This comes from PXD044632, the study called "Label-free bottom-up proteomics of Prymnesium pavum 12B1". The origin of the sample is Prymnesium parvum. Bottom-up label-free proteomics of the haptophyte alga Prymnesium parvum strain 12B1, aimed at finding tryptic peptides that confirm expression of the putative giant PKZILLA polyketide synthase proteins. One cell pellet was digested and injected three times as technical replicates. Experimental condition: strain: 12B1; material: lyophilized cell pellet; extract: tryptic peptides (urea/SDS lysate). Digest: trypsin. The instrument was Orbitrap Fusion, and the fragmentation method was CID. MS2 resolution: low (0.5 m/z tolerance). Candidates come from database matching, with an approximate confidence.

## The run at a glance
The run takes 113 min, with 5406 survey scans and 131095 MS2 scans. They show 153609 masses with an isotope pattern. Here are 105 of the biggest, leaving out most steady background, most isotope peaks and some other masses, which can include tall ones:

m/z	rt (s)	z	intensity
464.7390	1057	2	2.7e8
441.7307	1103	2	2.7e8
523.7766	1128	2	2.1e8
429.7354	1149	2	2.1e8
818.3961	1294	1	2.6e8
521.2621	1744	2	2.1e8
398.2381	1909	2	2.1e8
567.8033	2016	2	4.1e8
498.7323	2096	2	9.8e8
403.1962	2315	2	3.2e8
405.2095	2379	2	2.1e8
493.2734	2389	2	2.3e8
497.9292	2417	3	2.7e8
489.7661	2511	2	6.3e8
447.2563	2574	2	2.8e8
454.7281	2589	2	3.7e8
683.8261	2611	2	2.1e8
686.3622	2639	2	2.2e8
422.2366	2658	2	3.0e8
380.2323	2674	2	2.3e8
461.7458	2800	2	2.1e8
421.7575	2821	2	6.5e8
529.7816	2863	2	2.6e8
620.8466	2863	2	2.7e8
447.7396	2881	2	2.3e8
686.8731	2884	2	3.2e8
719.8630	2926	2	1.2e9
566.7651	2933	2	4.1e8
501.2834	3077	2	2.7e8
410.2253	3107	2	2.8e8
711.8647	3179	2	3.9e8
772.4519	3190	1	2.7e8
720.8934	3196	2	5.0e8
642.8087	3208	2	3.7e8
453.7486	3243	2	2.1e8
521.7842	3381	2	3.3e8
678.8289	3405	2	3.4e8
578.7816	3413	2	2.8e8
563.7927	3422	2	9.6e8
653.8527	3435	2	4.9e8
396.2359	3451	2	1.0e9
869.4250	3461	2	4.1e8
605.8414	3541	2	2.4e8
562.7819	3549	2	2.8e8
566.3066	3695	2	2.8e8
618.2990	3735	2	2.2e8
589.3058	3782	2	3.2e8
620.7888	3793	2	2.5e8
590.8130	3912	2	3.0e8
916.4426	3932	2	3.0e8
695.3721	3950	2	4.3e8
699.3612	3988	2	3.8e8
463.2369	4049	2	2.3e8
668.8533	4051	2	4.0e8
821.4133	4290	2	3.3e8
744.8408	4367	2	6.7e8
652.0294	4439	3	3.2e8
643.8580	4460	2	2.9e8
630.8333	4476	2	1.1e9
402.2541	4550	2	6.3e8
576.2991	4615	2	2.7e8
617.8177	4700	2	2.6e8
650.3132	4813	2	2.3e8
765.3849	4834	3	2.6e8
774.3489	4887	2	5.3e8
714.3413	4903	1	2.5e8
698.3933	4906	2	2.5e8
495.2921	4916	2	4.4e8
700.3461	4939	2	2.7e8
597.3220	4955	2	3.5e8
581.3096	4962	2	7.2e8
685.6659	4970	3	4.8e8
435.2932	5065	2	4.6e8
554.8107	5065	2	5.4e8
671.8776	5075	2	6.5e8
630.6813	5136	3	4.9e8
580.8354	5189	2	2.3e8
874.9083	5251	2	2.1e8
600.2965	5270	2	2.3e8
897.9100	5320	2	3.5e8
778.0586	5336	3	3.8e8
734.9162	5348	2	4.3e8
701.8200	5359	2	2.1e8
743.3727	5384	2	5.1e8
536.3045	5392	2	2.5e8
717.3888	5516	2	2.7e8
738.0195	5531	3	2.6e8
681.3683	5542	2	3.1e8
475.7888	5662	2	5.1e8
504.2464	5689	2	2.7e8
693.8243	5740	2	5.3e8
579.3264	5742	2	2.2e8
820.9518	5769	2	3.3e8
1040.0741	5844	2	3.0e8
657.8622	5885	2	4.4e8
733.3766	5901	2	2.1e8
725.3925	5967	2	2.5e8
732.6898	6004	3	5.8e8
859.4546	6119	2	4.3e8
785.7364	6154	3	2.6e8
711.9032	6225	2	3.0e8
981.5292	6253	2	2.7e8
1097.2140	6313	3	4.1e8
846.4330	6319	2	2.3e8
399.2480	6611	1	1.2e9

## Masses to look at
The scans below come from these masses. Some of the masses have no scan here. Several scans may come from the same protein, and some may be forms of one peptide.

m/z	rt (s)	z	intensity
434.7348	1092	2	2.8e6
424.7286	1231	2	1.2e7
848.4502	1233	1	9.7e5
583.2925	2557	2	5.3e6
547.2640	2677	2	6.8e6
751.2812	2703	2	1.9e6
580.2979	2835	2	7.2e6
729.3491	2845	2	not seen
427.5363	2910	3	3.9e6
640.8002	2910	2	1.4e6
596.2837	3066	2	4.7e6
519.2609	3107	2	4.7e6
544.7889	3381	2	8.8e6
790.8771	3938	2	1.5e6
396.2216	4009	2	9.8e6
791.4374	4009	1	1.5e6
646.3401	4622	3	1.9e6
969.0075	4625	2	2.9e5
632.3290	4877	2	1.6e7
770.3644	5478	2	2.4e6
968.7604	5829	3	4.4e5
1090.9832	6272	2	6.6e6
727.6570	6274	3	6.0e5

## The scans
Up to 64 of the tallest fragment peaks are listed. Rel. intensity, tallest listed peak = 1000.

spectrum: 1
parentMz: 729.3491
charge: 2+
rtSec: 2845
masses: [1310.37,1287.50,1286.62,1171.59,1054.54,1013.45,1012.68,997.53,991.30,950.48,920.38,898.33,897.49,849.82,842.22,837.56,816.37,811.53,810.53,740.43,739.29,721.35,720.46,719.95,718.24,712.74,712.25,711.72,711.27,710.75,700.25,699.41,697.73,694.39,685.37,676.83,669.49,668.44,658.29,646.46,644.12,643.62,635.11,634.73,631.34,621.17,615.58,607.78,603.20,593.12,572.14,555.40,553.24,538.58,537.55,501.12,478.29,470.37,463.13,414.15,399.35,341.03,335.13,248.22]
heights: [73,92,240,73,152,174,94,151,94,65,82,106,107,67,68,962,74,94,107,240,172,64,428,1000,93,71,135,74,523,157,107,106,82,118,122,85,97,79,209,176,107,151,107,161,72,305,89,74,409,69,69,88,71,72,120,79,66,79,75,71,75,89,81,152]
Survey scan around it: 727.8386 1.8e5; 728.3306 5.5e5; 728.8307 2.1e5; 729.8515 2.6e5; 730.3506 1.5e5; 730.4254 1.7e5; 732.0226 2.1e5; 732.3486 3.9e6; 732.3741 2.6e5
Fragment ions: 555.40 (y6-NH3) | 593.12 (a6) | 603.20 (b6-H2O) | 607.78 (y12^2) | 621.17 (b6) | 658.29 (y13^2) | 700.25 (b7-H2O) | 718.24 (b7) | 719.95 (parent-H2O^2) | 740.43 (y8) | 837.56 (y9) | 997.53 (y10) | 1054.54 (y11)
Top hit: AATC(cam)GC(cam)PPAALAAAR (confidence 0.99)
Protein: Sulfotransferase (AB1Y20_014832, A0AB34JYU9)

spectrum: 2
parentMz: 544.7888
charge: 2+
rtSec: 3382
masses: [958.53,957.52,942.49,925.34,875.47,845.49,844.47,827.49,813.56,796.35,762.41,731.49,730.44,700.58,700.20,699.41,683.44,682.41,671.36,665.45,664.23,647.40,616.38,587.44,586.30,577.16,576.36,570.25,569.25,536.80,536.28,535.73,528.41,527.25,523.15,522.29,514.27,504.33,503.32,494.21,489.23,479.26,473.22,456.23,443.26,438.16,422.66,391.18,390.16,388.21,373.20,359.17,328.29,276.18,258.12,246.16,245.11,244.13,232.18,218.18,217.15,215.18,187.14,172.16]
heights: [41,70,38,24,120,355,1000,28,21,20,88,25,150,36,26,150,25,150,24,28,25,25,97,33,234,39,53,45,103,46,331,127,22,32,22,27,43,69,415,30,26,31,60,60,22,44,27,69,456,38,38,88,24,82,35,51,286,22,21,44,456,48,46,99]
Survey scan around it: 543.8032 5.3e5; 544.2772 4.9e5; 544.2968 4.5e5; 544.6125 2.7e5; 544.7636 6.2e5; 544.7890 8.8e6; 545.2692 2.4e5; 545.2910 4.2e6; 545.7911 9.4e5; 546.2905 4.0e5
Fragment ions: 217.15 (a2) | 245.11 (b2) | 258.12 (y2-H2O) | 276.18 (y2) | 359.17 (b3) | 373.20 (y3-NH3) | 390.16 (y3) | 391.18 (y3 isotope) | 456.23 (b4-NH3) | 473.22 (b4) | 479.26 (y8^2) | 503.32 (y4) | 504.33 (y4 isotope) | 536.28 (parent-H2O^2) | 569.25 (b5-NH3) | 570.25 (b5-NH3 isotope) | 586.30 (b5) | 587.44 (b5 isotope) | 616.38 (y5) | 671.36 (a6) | 682.41 (b6-NH3) | 683.44 (b6-NH3 isotope) | 699.41 (b6) | 730.44 (y6) | 731.49 (y6 isotope) | 796.35 (b7-NH3) | 813.56 (b7) | 827.49 (y7-NH3) | 844.47 (y7) | 845.49 (y7 isotope) | 942.49 (b8) | 957.52 (y8) | 958.53 (y8 isotope)
Top hit: MINNLINEK (confidence 0.99)
Protein: K Homology domain-containing protein (AB1Y20_008701, A0AB34IT52)

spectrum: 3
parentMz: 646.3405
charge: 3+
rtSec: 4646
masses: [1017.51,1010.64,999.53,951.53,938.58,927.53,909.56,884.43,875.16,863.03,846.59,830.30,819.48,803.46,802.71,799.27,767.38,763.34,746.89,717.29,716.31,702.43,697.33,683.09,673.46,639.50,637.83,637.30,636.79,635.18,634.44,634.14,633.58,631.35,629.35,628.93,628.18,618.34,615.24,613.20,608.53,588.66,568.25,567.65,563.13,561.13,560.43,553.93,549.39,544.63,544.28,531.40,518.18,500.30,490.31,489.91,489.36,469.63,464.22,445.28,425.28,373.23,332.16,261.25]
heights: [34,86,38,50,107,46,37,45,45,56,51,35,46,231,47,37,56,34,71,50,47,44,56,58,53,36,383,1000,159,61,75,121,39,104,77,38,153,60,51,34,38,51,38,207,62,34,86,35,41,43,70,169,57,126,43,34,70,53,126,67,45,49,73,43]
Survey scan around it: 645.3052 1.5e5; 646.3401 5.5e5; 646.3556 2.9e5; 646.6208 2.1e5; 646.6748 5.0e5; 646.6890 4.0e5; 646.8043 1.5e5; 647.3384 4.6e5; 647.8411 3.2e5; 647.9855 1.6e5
Fragment ions: 332.16 (y3) | 373.23 (b4-H2O) | 445.28 (y4) | 500.30 (y10^2) | 544.28 (y5) | 567.65 (b11^2) | 697.33 (b14^2) | 746.89 (b15^2) | 803.46 (y8) | 938.58 (b9) | 999.53 (y10) | 1017.51 (b10-H2O)
Top hit: VPGHSMTIDPVSTAVLGQK (confidence 0.90)
Protein: RmlD-like substrate binding domain-containing protein (AB1Y20_014353, A0AB34IG50)

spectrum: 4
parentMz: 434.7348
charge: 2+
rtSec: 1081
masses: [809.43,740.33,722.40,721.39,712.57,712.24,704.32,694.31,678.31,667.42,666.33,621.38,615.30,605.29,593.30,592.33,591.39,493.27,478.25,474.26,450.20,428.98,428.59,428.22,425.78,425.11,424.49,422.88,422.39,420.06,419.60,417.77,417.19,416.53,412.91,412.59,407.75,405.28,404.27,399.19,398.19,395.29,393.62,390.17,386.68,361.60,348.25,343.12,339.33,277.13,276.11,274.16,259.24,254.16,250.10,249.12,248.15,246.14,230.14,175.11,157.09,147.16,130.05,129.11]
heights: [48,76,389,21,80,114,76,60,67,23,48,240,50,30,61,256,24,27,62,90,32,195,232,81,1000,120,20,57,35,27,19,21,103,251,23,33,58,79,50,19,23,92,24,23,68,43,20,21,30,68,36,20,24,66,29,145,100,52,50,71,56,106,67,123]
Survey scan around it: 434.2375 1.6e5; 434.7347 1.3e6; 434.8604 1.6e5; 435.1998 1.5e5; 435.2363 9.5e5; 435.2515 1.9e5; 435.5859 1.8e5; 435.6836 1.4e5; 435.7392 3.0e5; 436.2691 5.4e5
Fragment ions: 129.11 (a1 or y1-H2O) | 147.16 (y1) | 230.14 (y2-H2O) | 248.15 (y2) | 254.16 (b2) | 395.29 (y3) | 425.78 (parent-H2O^2) | 474.26 (b4) | 615.30 (y5) | 621.38 (b5) | 704.32 (b6-H2O) | 712.57 (y6) | 722.40 (b6)
Top hit: RPGYFTK (confidence 0.99)
Protein: K Homology domain-containing protein (AB1Y20_008701, A0AB34IT52)

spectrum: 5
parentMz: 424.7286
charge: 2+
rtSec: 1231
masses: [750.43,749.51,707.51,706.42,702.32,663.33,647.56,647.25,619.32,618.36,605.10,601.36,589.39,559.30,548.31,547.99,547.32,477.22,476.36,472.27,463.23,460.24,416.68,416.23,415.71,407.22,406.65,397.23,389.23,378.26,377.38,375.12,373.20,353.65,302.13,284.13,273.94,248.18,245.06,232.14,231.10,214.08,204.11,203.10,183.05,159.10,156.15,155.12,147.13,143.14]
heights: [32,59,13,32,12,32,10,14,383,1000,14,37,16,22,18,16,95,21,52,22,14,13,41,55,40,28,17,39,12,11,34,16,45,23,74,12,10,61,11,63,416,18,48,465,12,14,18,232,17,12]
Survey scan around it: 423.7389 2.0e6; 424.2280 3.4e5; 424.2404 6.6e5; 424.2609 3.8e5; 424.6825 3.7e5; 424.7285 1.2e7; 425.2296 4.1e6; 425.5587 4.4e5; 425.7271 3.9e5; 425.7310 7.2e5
Fragment ions: 203.10 (a2) | 231.10 (b2) | 248.18 (y2) | 302.13 (b3) | 373.20 (b4) | 415.71 (parent-H2O^2) | 472.27 (b5) | 476.36 (y4) | 477.22 (y4 isotope) | 547.32 (y5) | 618.36 (y6) | 619.32 (y6 isotope) | 749.51 (y7) | 750.43 (y7 isotope)
Top hit: VMAAVETK (confidence 0.99)
Protein: K Homology domain-containing protein (AB1Y20_008701, A0AB34IT52)

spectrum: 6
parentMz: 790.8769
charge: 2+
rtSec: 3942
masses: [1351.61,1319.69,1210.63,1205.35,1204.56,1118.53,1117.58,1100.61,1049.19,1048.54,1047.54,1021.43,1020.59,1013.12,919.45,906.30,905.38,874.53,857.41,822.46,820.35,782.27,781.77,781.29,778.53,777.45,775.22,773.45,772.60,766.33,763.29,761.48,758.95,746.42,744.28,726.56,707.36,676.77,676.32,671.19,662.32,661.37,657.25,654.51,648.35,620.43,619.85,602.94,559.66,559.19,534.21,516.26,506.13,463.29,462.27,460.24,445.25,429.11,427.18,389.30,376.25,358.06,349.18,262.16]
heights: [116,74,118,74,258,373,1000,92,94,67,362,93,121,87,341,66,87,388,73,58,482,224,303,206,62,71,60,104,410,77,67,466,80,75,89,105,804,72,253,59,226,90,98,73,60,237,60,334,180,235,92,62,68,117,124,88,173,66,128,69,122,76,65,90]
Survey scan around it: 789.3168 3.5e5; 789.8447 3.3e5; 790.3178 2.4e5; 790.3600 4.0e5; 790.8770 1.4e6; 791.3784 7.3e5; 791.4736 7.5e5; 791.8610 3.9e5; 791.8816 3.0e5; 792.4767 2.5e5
Fragment ions: 262.16 (y2) | 460.24 (y8^2) | 506.13 (y4) | 516.26 (b5-H2O) | 534.21 (b5) | 620.43 (y5) | 662.32 (b6) | 707.36 (y6) | 761.48 (b7) | 781.77 (parent-H2O^2) | 820.35 (y7) | 857.41 (b8-NH3) | 874.53 (b8) | 919.45 (y8) | 1047.54 (y9) | 1048.54 (y9 isotope) | 1204.56 (b11) | 1210.63 (y10) | 1319.69 (b12)
Top hit: LGEAYQVISNEDSR (confidence 0.95)
Protein: J domain-containing protein (AB1Y20_023308, A0AB34JDM2)

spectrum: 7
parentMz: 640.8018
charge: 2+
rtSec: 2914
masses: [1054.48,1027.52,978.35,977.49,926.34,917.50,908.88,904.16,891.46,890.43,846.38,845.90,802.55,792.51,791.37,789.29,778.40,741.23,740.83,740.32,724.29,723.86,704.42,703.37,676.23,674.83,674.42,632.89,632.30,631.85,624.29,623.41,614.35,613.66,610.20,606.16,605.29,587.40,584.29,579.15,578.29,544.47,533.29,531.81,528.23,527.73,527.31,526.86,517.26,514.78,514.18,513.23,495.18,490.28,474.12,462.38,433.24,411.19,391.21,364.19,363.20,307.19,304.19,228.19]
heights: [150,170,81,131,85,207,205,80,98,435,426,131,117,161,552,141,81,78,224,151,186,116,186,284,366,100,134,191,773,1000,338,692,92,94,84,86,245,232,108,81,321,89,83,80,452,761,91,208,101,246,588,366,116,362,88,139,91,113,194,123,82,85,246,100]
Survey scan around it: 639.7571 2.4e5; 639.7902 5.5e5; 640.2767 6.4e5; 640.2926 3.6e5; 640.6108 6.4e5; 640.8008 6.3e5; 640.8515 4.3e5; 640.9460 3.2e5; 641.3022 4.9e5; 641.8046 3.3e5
Fragment ions: 304.19 (y2) | 363.20 (a4) | 391.21 (b4) | 433.24 (y3) | 490.28 (b5) | 514.18 (y8^2) | 605.29 (b6) | 606.16 (b6 isotope) | 631.85 (parent-H2O^2) | 676.23 (y5) | 791.37 (y6) | 792.51 (y6 isotope) | 890.43 (y7) | 891.46 (y7 isotope) | 977.49 (b9) | 978.35 (b9 isotope) | 1027.52 (y8)
Top hit: GPVHVDGWEER (confidence 0.99)
Protein: K Homology domain-containing protein (AB1Y20_008701, A0AB34IT52)

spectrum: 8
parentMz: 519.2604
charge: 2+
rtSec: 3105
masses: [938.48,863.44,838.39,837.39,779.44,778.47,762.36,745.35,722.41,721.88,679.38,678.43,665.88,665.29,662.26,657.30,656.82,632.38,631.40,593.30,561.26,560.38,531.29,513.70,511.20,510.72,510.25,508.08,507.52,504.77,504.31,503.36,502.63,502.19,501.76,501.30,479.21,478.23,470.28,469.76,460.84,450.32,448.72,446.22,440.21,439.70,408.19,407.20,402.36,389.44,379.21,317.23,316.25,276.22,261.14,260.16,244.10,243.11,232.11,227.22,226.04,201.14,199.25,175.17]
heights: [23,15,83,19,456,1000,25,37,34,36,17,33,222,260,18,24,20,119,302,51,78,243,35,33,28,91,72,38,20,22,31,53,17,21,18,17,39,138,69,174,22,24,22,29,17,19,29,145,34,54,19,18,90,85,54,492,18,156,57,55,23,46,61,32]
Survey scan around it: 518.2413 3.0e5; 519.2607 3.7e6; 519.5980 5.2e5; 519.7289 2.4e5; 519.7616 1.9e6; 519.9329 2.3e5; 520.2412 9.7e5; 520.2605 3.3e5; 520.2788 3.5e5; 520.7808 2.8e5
Fragment ions: 175.17 (y1) | 232.11 (a2) | 243.11 (b2-NH3 or y4-H2O^2) | 260.16 (b2) | 276.22 (y2) | 316.25 (y6^2) | 379.21 (a3) | 389.44 (y3) | 407.20 (b3) | 408.19 (b3 isotope) | 469.76 (y8^2) | 478.23 (b4) | 479.21 (b4 isotope) | 503.36 (y4) | 560.38 (y5) | 561.26 (y5 isotope) | 631.40 (y6) | 632.38 (y6 isotope) | 745.35 (b7-NH3) | 762.36 (b7) | 778.47 (y7) | 779.44 (y7 isotope) | 863.44 (b8) | 938.48 (y8)
Top hit: VC(cam)FAGNITR (confidence 0.99)
Protein: RmlD-like substrate binding domain-containing protein (AB1Y20_014353, A0AB34IG50)

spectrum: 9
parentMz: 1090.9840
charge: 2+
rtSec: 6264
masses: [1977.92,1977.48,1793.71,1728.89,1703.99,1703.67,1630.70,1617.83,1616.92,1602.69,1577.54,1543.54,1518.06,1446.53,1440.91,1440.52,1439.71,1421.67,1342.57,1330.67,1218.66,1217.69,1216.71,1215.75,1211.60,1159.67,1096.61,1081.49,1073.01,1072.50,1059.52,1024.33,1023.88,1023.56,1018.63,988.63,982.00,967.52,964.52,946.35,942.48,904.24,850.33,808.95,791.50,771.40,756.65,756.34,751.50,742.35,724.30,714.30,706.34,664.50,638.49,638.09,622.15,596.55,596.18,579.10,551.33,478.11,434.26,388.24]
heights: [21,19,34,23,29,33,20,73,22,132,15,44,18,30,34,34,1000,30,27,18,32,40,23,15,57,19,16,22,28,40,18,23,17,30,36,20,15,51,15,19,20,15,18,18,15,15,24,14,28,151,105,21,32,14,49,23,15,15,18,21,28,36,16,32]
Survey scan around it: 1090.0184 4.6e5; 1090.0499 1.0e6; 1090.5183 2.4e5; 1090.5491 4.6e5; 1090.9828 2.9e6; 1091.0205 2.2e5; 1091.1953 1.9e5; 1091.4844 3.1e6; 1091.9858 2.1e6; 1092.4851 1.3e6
Fragment ions: 388.24 (y4) | 478.11 (b5) | 579.10 (b6) | 638.49 (y6) | 714.30 (a7) | 724.30 (b7-H2O) | 742.35 (b7) | 751.50 (y7) | 942.48 (a9) | 967.52 (y9) | 1211.60 (y11) | 1342.57 (y12) | 1421.67 (y13-H2O) | 1439.71 (y13) | 1440.52 (y13 isotope) | 1543.54 (b14) | 1602.69 (y14) | 1630.70 (b15) | 1703.67 (y15) | 1793.71 (b16) | 1977.92 (b18)
Top hit: GFASDTYPMDESELSYALGK (confidence 0.99)
Protein: K Homology domain-containing protein (AB1Y20_008701, A0AB34IT52)

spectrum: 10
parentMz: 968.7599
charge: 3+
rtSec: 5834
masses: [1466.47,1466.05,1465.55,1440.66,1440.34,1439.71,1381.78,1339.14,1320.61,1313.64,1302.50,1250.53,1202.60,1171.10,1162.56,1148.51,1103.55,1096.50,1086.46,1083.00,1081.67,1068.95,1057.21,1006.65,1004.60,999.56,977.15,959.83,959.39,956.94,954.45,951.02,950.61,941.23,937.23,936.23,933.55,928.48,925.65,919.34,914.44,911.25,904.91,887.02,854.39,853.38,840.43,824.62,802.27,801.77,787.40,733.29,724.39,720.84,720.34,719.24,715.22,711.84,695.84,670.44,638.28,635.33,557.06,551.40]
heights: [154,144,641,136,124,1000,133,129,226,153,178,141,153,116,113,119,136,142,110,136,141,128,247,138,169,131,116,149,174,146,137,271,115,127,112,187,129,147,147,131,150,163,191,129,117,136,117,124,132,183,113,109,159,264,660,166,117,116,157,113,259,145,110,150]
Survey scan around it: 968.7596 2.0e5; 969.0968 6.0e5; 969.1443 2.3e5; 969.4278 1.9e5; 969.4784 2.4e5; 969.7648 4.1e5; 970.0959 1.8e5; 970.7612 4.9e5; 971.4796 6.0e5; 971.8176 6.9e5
Compared with scan 9, the neutral mass is about 723.30 Da heavier. Recurring here: scan 9's y6 and y13. Moved by the same mass: that scan's b6 to 1302.50 (b12 here), b7 to 1465.55 (b13 here).
Fragment ions: 551.40 (y5) | 638.28 (y6) | 720.34 (y13^2) | 724.39 (b6) | 733.29 (b13^2) | 904.91 (b16^2) | 928.48 (b8) | 999.56 (b9) | 1086.46 (b10) | 1096.50 (y10) | 1302.50 (b12) | 1320.61 (y24^2) | 1439.71 (y13) | 1465.55 (b13)
Top hit: YTSDEKGFASDTYPMDESELSYALGK (confidence 0.90)
Protein: K Homology domain-containing protein (AB1Y20_008701, A0AB34IT52)

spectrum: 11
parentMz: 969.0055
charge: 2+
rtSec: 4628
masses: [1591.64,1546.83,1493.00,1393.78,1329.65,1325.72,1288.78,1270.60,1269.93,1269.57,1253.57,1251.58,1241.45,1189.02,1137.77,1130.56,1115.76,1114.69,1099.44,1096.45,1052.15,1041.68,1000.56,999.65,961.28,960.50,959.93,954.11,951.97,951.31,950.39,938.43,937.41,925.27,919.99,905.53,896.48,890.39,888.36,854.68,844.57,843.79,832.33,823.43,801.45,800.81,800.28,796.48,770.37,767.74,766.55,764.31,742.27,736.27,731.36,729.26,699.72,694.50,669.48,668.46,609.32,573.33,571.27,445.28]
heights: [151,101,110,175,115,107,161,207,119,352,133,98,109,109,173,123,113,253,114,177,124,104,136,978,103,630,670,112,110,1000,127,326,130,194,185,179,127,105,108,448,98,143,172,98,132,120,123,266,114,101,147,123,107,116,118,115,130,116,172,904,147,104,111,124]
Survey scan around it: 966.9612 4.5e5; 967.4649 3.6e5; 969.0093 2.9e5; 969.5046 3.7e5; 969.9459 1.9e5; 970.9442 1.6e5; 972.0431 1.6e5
Same neutral mass as scan 3, in a different charge state and at about the same time. The peaks in common include scan 3's b9, y4 and y10.
Fragment ions: 445.28 (y4) | 609.32 (b6) | 823.43 (b8) | 938.43 (b9) | 959.93 (parent-H2O^2) | 999.65 (y10) | 1000.56 (y10 isotope) | 1114.69 (y11) | 1115.76 (y11 isotope) | 1393.78 (b14) | 1546.83 (y15)
Top hit: VPGHSMTIDPVSTAVLGQK (confidence 0.90)
Protein: RmlD-like substrate binding domain-containing protein (AB1Y20_014353, A0AB34IG50)

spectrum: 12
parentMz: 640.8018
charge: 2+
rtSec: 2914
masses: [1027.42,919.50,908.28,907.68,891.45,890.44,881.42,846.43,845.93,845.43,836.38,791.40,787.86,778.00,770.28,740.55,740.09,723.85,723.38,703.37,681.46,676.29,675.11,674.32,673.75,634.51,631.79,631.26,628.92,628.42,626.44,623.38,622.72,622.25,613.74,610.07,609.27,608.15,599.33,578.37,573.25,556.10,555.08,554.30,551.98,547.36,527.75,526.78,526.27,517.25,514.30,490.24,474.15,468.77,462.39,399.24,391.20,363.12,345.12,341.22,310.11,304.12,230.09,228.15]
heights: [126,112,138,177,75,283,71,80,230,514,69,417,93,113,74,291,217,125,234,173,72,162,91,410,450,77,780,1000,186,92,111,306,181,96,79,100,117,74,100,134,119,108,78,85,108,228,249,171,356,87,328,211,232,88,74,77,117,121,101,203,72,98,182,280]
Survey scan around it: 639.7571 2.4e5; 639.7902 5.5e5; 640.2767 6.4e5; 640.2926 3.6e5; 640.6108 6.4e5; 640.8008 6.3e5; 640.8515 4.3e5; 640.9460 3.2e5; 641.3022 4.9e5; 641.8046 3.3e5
Same precursor as scan 7 and at about the same time. Shared peaks include that scan's b4, b5, y2, y5, y6, y7, y8 and y8^2.
Fragment ions: 304.12 (y2) | 363.12 (a4) | 391.20 (b4) | 462.39 (a5) | 490.24 (b5) | 514.30 (y8^2) | 631.79 (parent-H2O^2) | 676.29 (y5) | 791.40 (y6) | 890.44 (y7) | 891.45 (y7 isotope) | 1027.42 (y8)
Top hit: GPVHVDGWEER (confidence 0.98)
Protein: K Homology domain-containing protein (AB1Y20_008701, A0AB34IT52)

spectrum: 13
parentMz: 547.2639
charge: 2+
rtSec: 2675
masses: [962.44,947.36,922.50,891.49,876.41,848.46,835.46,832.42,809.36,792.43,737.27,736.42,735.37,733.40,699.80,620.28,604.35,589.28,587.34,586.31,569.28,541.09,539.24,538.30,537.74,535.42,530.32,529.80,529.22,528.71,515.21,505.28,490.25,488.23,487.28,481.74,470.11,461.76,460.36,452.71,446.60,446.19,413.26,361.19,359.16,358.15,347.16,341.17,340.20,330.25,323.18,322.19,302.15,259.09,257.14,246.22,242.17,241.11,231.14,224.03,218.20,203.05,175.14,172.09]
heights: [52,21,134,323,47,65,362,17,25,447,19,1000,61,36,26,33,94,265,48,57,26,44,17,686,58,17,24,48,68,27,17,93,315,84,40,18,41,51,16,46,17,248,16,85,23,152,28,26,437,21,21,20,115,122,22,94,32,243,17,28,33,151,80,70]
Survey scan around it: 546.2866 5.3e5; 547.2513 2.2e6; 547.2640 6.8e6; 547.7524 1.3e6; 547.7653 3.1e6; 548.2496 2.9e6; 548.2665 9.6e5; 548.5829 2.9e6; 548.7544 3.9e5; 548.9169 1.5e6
Fragment ions: 172.09 (b2) | 175.14 (y1) | 231.14 (a3) | 241.11 (b3-H2O) | 246.22 (y2) | 259.09 (b3) | 330.25 (a4) | 340.20 (b4-H2O) | 358.15 (b4) | 359.16 (b4 isotope) | 361.19 (y3) | 461.76 (y8^2) | 487.28 (b5-H2O) | 488.23 (b5-NH3) | 490.25 (y4) | 505.28 (b5) | 538.30 (parent-H2O^2) | 586.31 (b6-H2O) | 589.28 (y5) | 604.35 (b6) | 733.40 (b7) | 736.42 (y6) | 737.27 (y6 isotope) | 835.46 (y7) | 848.46 (b8) | 891.49 (a9) | 922.50 (y8) | 962.44 (y9-NH3)
Top hit: NGSVFVEDAR (confidence 0.99)
Protein: K Homology domain-containing protein (AB1Y20_008701, A0AB34IT52)

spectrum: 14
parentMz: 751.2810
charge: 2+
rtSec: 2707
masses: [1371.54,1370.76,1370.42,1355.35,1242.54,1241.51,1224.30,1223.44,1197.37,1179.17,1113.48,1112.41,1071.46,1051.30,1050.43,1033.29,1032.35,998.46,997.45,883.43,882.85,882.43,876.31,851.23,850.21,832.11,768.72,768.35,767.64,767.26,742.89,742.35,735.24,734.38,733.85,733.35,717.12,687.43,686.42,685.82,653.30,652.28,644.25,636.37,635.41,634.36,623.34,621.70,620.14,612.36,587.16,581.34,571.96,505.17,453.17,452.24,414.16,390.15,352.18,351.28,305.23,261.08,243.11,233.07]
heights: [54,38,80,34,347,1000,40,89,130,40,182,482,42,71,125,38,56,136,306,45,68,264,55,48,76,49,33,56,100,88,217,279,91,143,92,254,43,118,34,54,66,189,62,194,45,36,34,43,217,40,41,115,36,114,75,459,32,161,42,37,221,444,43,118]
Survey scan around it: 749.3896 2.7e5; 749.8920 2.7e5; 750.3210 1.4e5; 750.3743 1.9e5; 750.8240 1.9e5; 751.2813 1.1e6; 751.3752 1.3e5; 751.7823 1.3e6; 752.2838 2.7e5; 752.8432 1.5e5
Fragment ions: 233.07 (a2) | 243.11 (b2-H2O) | 261.08 (b2) | 305.23 (y3) | 390.15 (b3) | 452.24 (y4) | 453.17 (y4 isotope) | 505.17 (b4) | 581.34 (y5) | 620.14 (b5) | 634.36 (y6-H2O) | 635.41 (y6-NH3) | 652.28 (y6) | 653.30 (y6 isotope) | 685.82 (y12^2) | 735.24 (b6) | 742.35 (parent-H2O^2) | 767.26 (y7) | 850.21 (b7) | 851.23 (b7 isotope) | 882.43 (y8) | 997.45 (y9) | 998.46 (y9 isotope) | 1032.35 (b9-H2O) | 1033.29 (b9-H2O isotope) | 1050.43 (b9) | 1051.30 (b9 isotope) | 1112.41 (y10) | 1113.48 (y10 isotope) | 1197.37 (b10) | 1223.44 (y11-H2O) | 1224.30 (y11-H2O isotope) | 1241.51 (y11) | 1242.54 (y11 isotope) | 1355.35 (b12) | 1370.42 (y12)
Top hit: MEEDDDDAEFGTK (confidence 0.99)
Protein: K Homology domain-containing protein (AB1Y20_008701, A0AB34IT52)

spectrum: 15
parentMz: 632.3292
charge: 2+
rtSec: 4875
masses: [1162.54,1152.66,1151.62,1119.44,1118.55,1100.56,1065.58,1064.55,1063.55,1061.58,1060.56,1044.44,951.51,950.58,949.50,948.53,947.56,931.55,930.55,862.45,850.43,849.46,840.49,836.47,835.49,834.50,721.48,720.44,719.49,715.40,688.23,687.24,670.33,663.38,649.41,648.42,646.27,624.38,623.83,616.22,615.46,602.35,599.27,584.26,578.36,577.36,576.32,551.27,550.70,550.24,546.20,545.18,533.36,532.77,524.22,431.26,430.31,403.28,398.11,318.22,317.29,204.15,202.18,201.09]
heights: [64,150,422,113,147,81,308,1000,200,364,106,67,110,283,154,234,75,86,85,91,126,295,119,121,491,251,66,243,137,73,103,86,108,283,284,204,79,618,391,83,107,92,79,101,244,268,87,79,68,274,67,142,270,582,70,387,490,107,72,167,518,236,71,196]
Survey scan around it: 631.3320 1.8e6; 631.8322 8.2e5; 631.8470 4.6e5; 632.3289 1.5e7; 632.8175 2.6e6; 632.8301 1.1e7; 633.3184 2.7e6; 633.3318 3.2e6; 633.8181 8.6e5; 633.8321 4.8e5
Fragment ions: 201.09 (b2) | 204.15 (y2) | 317.29 (y3) | 430.31 (y4) | 532.77 (y10^2) | 545.18 (b5) | 546.20 (b5 isotope) | 577.36 (y5) | 599.27 (b6-NH3) | 648.42 (y6) | 670.33 (b7-NH3) | 687.24 (b7) | 719.49 (y7) | 834.50 (y8) | 947.56 (b9) | 949.50 (y9) | 1060.56 (b10) | 1063.55 (y10) | 1100.56 (b11-NH3)
Top hit: ISNDDAAFILGK (confidence 0.99)
Protein: K Homology domain-containing protein (AB1Y20_008701, A0AB34IT52)

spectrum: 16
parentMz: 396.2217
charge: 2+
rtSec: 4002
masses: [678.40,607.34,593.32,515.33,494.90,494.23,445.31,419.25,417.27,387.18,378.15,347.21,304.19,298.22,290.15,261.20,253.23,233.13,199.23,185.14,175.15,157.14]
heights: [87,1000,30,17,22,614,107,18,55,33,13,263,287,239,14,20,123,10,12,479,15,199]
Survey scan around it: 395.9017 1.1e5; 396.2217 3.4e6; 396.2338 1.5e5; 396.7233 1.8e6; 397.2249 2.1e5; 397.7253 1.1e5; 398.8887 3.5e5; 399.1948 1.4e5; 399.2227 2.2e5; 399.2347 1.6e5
Fragment ions: 157.14 (a2 or y1-H2O) | 175.15 (y1) | 185.14 (b2) | 290.15 (y2) | 298.22 (b3) | 304.19 (y5^2) | 347.21 (y3) | 387.18 (parent-H2O^2) | 417.27 (a4) | 445.31 (b4) | 494.23 (y4) | 607.34 (y5) | 678.40 (y6)
Top hit: LAIFGDR (confidence 0.99)
Protein: K Homology domain-containing protein (AB1Y20_008701, A0AB34IT52)

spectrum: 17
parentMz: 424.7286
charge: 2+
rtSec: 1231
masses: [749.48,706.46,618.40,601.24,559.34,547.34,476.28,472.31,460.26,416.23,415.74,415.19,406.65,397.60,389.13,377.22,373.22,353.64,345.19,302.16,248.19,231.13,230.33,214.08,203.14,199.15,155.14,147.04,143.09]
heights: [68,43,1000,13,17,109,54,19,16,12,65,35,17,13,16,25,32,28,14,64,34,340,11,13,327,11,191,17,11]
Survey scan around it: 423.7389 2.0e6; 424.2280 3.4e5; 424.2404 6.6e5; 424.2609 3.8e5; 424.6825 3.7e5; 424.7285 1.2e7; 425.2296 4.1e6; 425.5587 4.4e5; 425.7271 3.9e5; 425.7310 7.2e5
Same precursor as scan 5 and at about the same time. Recurring here: scan 5's b3, b4, b5, y2, y4, y5, y6 and y7.
Fragment ions: 203.14 (a2) | 231.13 (b2) | 248.19 (y2) | 302.16 (b3) | 373.22 (b4) | 377.22 (y3) | 415.74 (parent-H2O^2) | 472.31 (b5) | 476.28 (y4) | 547.34 (y5) | 618.40 (y6) | 749.48 (y7)
Top hit: VMAAVETK (confidence 0.99)
Protein: K Homology domain-containing protein (AB1Y20_008701, A0AB34IT52)

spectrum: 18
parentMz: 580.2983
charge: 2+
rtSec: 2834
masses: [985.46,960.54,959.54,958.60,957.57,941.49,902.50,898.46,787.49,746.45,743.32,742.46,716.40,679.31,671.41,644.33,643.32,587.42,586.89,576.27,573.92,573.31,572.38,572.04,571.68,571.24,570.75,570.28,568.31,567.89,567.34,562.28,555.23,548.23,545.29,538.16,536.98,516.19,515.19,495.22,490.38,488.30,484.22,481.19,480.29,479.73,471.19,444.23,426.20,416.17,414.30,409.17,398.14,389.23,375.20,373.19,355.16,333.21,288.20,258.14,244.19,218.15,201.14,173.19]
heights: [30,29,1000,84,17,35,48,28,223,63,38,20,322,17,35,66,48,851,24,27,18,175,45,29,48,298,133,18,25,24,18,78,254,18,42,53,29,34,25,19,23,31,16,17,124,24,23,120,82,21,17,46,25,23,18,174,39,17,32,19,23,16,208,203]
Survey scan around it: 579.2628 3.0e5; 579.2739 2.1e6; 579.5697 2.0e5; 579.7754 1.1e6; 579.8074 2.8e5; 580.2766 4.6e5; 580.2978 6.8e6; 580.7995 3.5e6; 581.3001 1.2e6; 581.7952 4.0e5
Fragment ions: 173.19 (a2) | 201.14 (b2) | 258.14 (b3) | 288.20 (y2) | 355.16 (b4-H2O) | 373.19 (b4) | 389.23 (y3) | 426.20 (b5-H2O) | 444.23 (b5) | 480.29 (y9^2) | 490.38 (y4) | 536.98 (y10^2) | 545.29 (a6) | 555.23 (b6-H2O) | 571.24 (parent-H2O^2) | 573.31 (b6) | 587.42 (y5) | 716.40 (y6) | 787.49 (y7) | 902.50 (y8) | 941.49 (y9-H2O) | 959.54 (y9) | 960.54 (y9 isotope) | 985.46 (b10)
Top hit: SIGDAEPTTLR (confidence 0.99)
Protein: RmlD-like substrate binding domain-containing protein (AB1Y20_014353, A0AB34IG50)

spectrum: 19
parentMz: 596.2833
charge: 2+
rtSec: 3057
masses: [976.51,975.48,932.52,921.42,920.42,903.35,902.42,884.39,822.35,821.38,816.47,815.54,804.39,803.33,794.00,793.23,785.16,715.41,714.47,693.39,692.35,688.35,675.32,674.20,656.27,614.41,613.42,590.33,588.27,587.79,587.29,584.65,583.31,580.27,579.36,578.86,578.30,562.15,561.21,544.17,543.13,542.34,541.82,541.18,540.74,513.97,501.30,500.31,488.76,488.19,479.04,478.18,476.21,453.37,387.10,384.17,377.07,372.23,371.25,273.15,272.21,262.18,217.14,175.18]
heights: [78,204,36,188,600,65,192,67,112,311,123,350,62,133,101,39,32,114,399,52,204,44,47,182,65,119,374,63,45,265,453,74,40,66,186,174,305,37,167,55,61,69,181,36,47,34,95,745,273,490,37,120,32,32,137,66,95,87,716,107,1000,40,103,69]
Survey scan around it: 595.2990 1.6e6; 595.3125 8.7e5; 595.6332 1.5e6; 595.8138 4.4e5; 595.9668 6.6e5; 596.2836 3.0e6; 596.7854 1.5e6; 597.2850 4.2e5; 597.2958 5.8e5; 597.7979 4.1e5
Fragment ions: 175.18 (y1) | 217.14 (b2) | 272.21 (y2) | 371.25 (y3) | 372.23 (y3 isotope) | 377.07 (b3) | 478.18 (b4) | 479.04 (b4 isotope) | 488.19 (y8^2) | 500.31 (y4) | 501.30 (y4 isotope) | 561.21 (b5-H2O) | 562.15 (b5-H2O isotope) | 587.29 (parent-H2O^2) | 613.42 (y5) | 614.41 (y5 isotope) | 692.35 (b6) | 693.39 (b6 isotope) | 714.47 (y6) | 715.41 (y6 isotope) | 803.33 (b7-H2O) | 815.54 (y7) | 816.47 (y7 isotope) | 821.38 (b7) | 822.35 (b7 isotope) | 902.42 (b8-H2O) | 903.35 (b8-H2O isotope) | 920.42 (b8) | 921.42 (b8 isotope) | 975.48 (y8) | 976.51 (y8 isotope)
Top hit: TDC(cam)TTLEVPR (confidence 0.99)
Protein: K Homology domain-containing protein (AB1Y20_008701, A0AB34IT52)

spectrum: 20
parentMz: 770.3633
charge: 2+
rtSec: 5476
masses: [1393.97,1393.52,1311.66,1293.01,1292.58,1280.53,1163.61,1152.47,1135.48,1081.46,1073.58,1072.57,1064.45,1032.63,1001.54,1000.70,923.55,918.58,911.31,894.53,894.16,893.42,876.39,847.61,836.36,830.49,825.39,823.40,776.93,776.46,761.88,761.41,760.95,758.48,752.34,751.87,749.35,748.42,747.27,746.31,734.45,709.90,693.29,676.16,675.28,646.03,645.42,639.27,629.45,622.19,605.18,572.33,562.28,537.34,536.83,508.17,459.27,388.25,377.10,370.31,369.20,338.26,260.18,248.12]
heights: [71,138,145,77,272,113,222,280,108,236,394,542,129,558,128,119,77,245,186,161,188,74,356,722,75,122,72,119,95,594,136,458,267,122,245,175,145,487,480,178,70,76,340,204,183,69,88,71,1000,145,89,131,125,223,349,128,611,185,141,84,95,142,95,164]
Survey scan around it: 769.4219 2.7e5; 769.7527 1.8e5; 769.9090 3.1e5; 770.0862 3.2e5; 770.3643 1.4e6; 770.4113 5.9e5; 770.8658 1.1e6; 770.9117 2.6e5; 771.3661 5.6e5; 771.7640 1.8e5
Fragment ions: 248.12 (b2) | 260.18 (y2) | 377.10 (b3) | 388.25 (y3) | 459.27 (y4) | 508.17 (b4) | 572.33 (y5) | 605.18 (b5-NH3) | 622.19 (b5) | 629.45 (y6) | 675.28 (b6-H2O) | 676.16 (b6-NH3) | 693.29 (b6) | 746.31 (b7-H2O) | 747.27 (b7-NH3) | 758.48 (y7-H2O) | 761.41 (parent-H2O^2) | 776.46 (y7) | 830.49 (y8-NH3) | 847.61 (y8) | 893.42 (b8-H2O) | 911.31 (b8) | 918.58 (y9) | 1032.63 (y10) | 1064.45 (b10-NH3) | 1081.46 (b10) | 1135.48 (b11-NH3) | 1152.47 (b11) | 1163.61 (y11) | 1280.53 (b12) | 1292.58 (y12) | 1393.52 (b13)
Top hit: SC(cam)EMNAAFGLAQLK (confidence 0.99)
Protein: RmlD-like substrate binding domain-containing protein (AB1Y20_014353, A0AB34IG50)

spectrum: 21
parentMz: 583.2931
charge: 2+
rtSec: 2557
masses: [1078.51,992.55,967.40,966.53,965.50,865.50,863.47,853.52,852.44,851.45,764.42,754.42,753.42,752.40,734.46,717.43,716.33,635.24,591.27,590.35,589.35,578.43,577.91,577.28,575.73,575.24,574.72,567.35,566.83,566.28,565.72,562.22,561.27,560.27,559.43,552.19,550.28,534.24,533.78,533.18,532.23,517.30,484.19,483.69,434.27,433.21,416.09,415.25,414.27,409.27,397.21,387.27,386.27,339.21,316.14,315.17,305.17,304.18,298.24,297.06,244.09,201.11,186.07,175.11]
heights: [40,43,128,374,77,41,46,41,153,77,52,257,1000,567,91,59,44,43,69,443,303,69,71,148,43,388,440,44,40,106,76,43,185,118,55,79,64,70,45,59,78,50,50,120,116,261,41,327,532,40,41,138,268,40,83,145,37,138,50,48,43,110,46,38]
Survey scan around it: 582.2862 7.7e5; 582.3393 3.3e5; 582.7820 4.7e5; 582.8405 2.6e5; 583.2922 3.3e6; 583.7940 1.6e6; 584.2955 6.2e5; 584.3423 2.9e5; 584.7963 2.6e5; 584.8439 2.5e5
Fragment ions: 175.11 (y1) | 201.11 (b2) | 298.24 (b3-NH3) | 304.18 (y2) | 315.17 (b3) | 386.27 (a4) | 397.21 (b4-NH3) | 414.27 (b4) | 433.21 (y3) | 483.69 (y8^2) | 532.23 (y4) | 533.78 (y9^2) | 559.43 (b5-H2O) | 560.27 (b5-NH3) | 574.72 (parent-H2O^2) | 575.24 (parent-NH3^2) | 577.28 (b5) | 589.35 (y5) | 716.33 (b7-NH3) | 752.40 (y6) | 851.45 (y7) | 965.50 (y8)
Top hit: VTNVYGVEER (confidence 0.99)
Protein: RmlD-like substrate binding domain-containing protein (AB1Y20_014353, A0AB34IG50)

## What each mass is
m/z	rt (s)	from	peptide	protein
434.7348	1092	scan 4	RPGYFTK	K Homology domain-containing protein (A0AB34IT52)
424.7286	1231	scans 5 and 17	VMAAVETK	K Homology domain-containing protein (A0AB34IT52)
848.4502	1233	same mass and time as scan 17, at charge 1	VMAAVETK	K Homology domain-containing protein (A0AB34IT52)
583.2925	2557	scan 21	VTNVYGVEER	RmlD-like substrate binding domain-containing protein (A0AB34IG50)
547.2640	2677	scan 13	NGSVFVEDAR	K Homology domain-containing protein (A0AB34IT52)
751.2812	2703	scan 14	MEEDDDDAEFGTK	K Homology domain-containing protein (A0AB34IT52)
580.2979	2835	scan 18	SIGDAEPTTLR	RmlD-like substrate binding domain-containing protein (A0AB34IG50)
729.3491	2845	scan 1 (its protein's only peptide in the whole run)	AATC(cam)GC(cam)PPAALAAAR	Sulfotransferase (A0AB34JYU9) (rests on one peptide)
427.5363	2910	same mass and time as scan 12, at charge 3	GPVHVDGWEER	K Homology domain-containing protein (A0AB34IT52)
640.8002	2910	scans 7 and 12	GPVHVDGWEER	K Homology domain-containing protein (A0AB34IT52)
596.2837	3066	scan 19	TDC(cam)TTLEVPR	K Homology domain-containing protein (A0AB34IT52)
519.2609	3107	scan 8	VC(cam)FAGNITR	RmlD-like substrate binding domain-containing protein (A0AB34IG50)
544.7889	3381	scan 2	MINNLINEK	K Homology domain-containing protein (A0AB34IT52)
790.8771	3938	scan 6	LGEAYQVISNEDSR	J domain-containing protein (A0AB34JDM2)
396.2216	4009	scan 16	LAIFGDR	K Homology domain-containing protein (A0AB34IT52)
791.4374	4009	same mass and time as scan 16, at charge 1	LAIFGDR	K Homology domain-containing protein (A0AB34IT52)
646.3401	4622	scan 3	VPGHSMTIDPVSTAVLGQK	RmlD-like substrate binding domain-containing protein (A0AB34IG50)
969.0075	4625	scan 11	VPGHSMTIDPVSTAVLGQK	RmlD-like substrate binding domain-containing protein (A0AB34IG50)
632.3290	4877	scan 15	ISNDDAAFILGK	K Homology domain-containing protein (A0AB34IT52)
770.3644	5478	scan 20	SC(cam)EMNAAFGLAQLK	RmlD-like substrate binding domain-containing protein (A0AB34IG50)
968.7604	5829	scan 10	YTSDEKGFASDTYPMDESELSYALGK	K Homology domain-containing protein (A0AB34IT52)
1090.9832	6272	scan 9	GFASDTYPMDESELSYALGK	K Homology domain-containing protein (A0AB34IT52)
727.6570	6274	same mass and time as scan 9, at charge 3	GFASDTYPMDESELSYALGK	K Homology domain-containing protein (A0AB34IT52)

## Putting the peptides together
- Scans 2, 4, 5, 7, 9, 10, 12, 13, 14, 15, 16, 17 and 19: 11 peptides of K Homology domain-containing protein (AB1Y20_008701, A0AB34IT52). These scans cover residues 35-46, 177-184, 193-205, 268-288, 339-345, 363-369, 374-399, 446-455 and 520-528 of its 641 residues.
- Scans 3, 8, 11, 18, 20 and 21: 5 peptides of RmlD-like substrate binding domain-containing protein (AB1Y20_014353, A0AB34IG50). These scans cover residues 175-184, 199-209, 261-279, 567-580 and 642-650 of its 707 residues.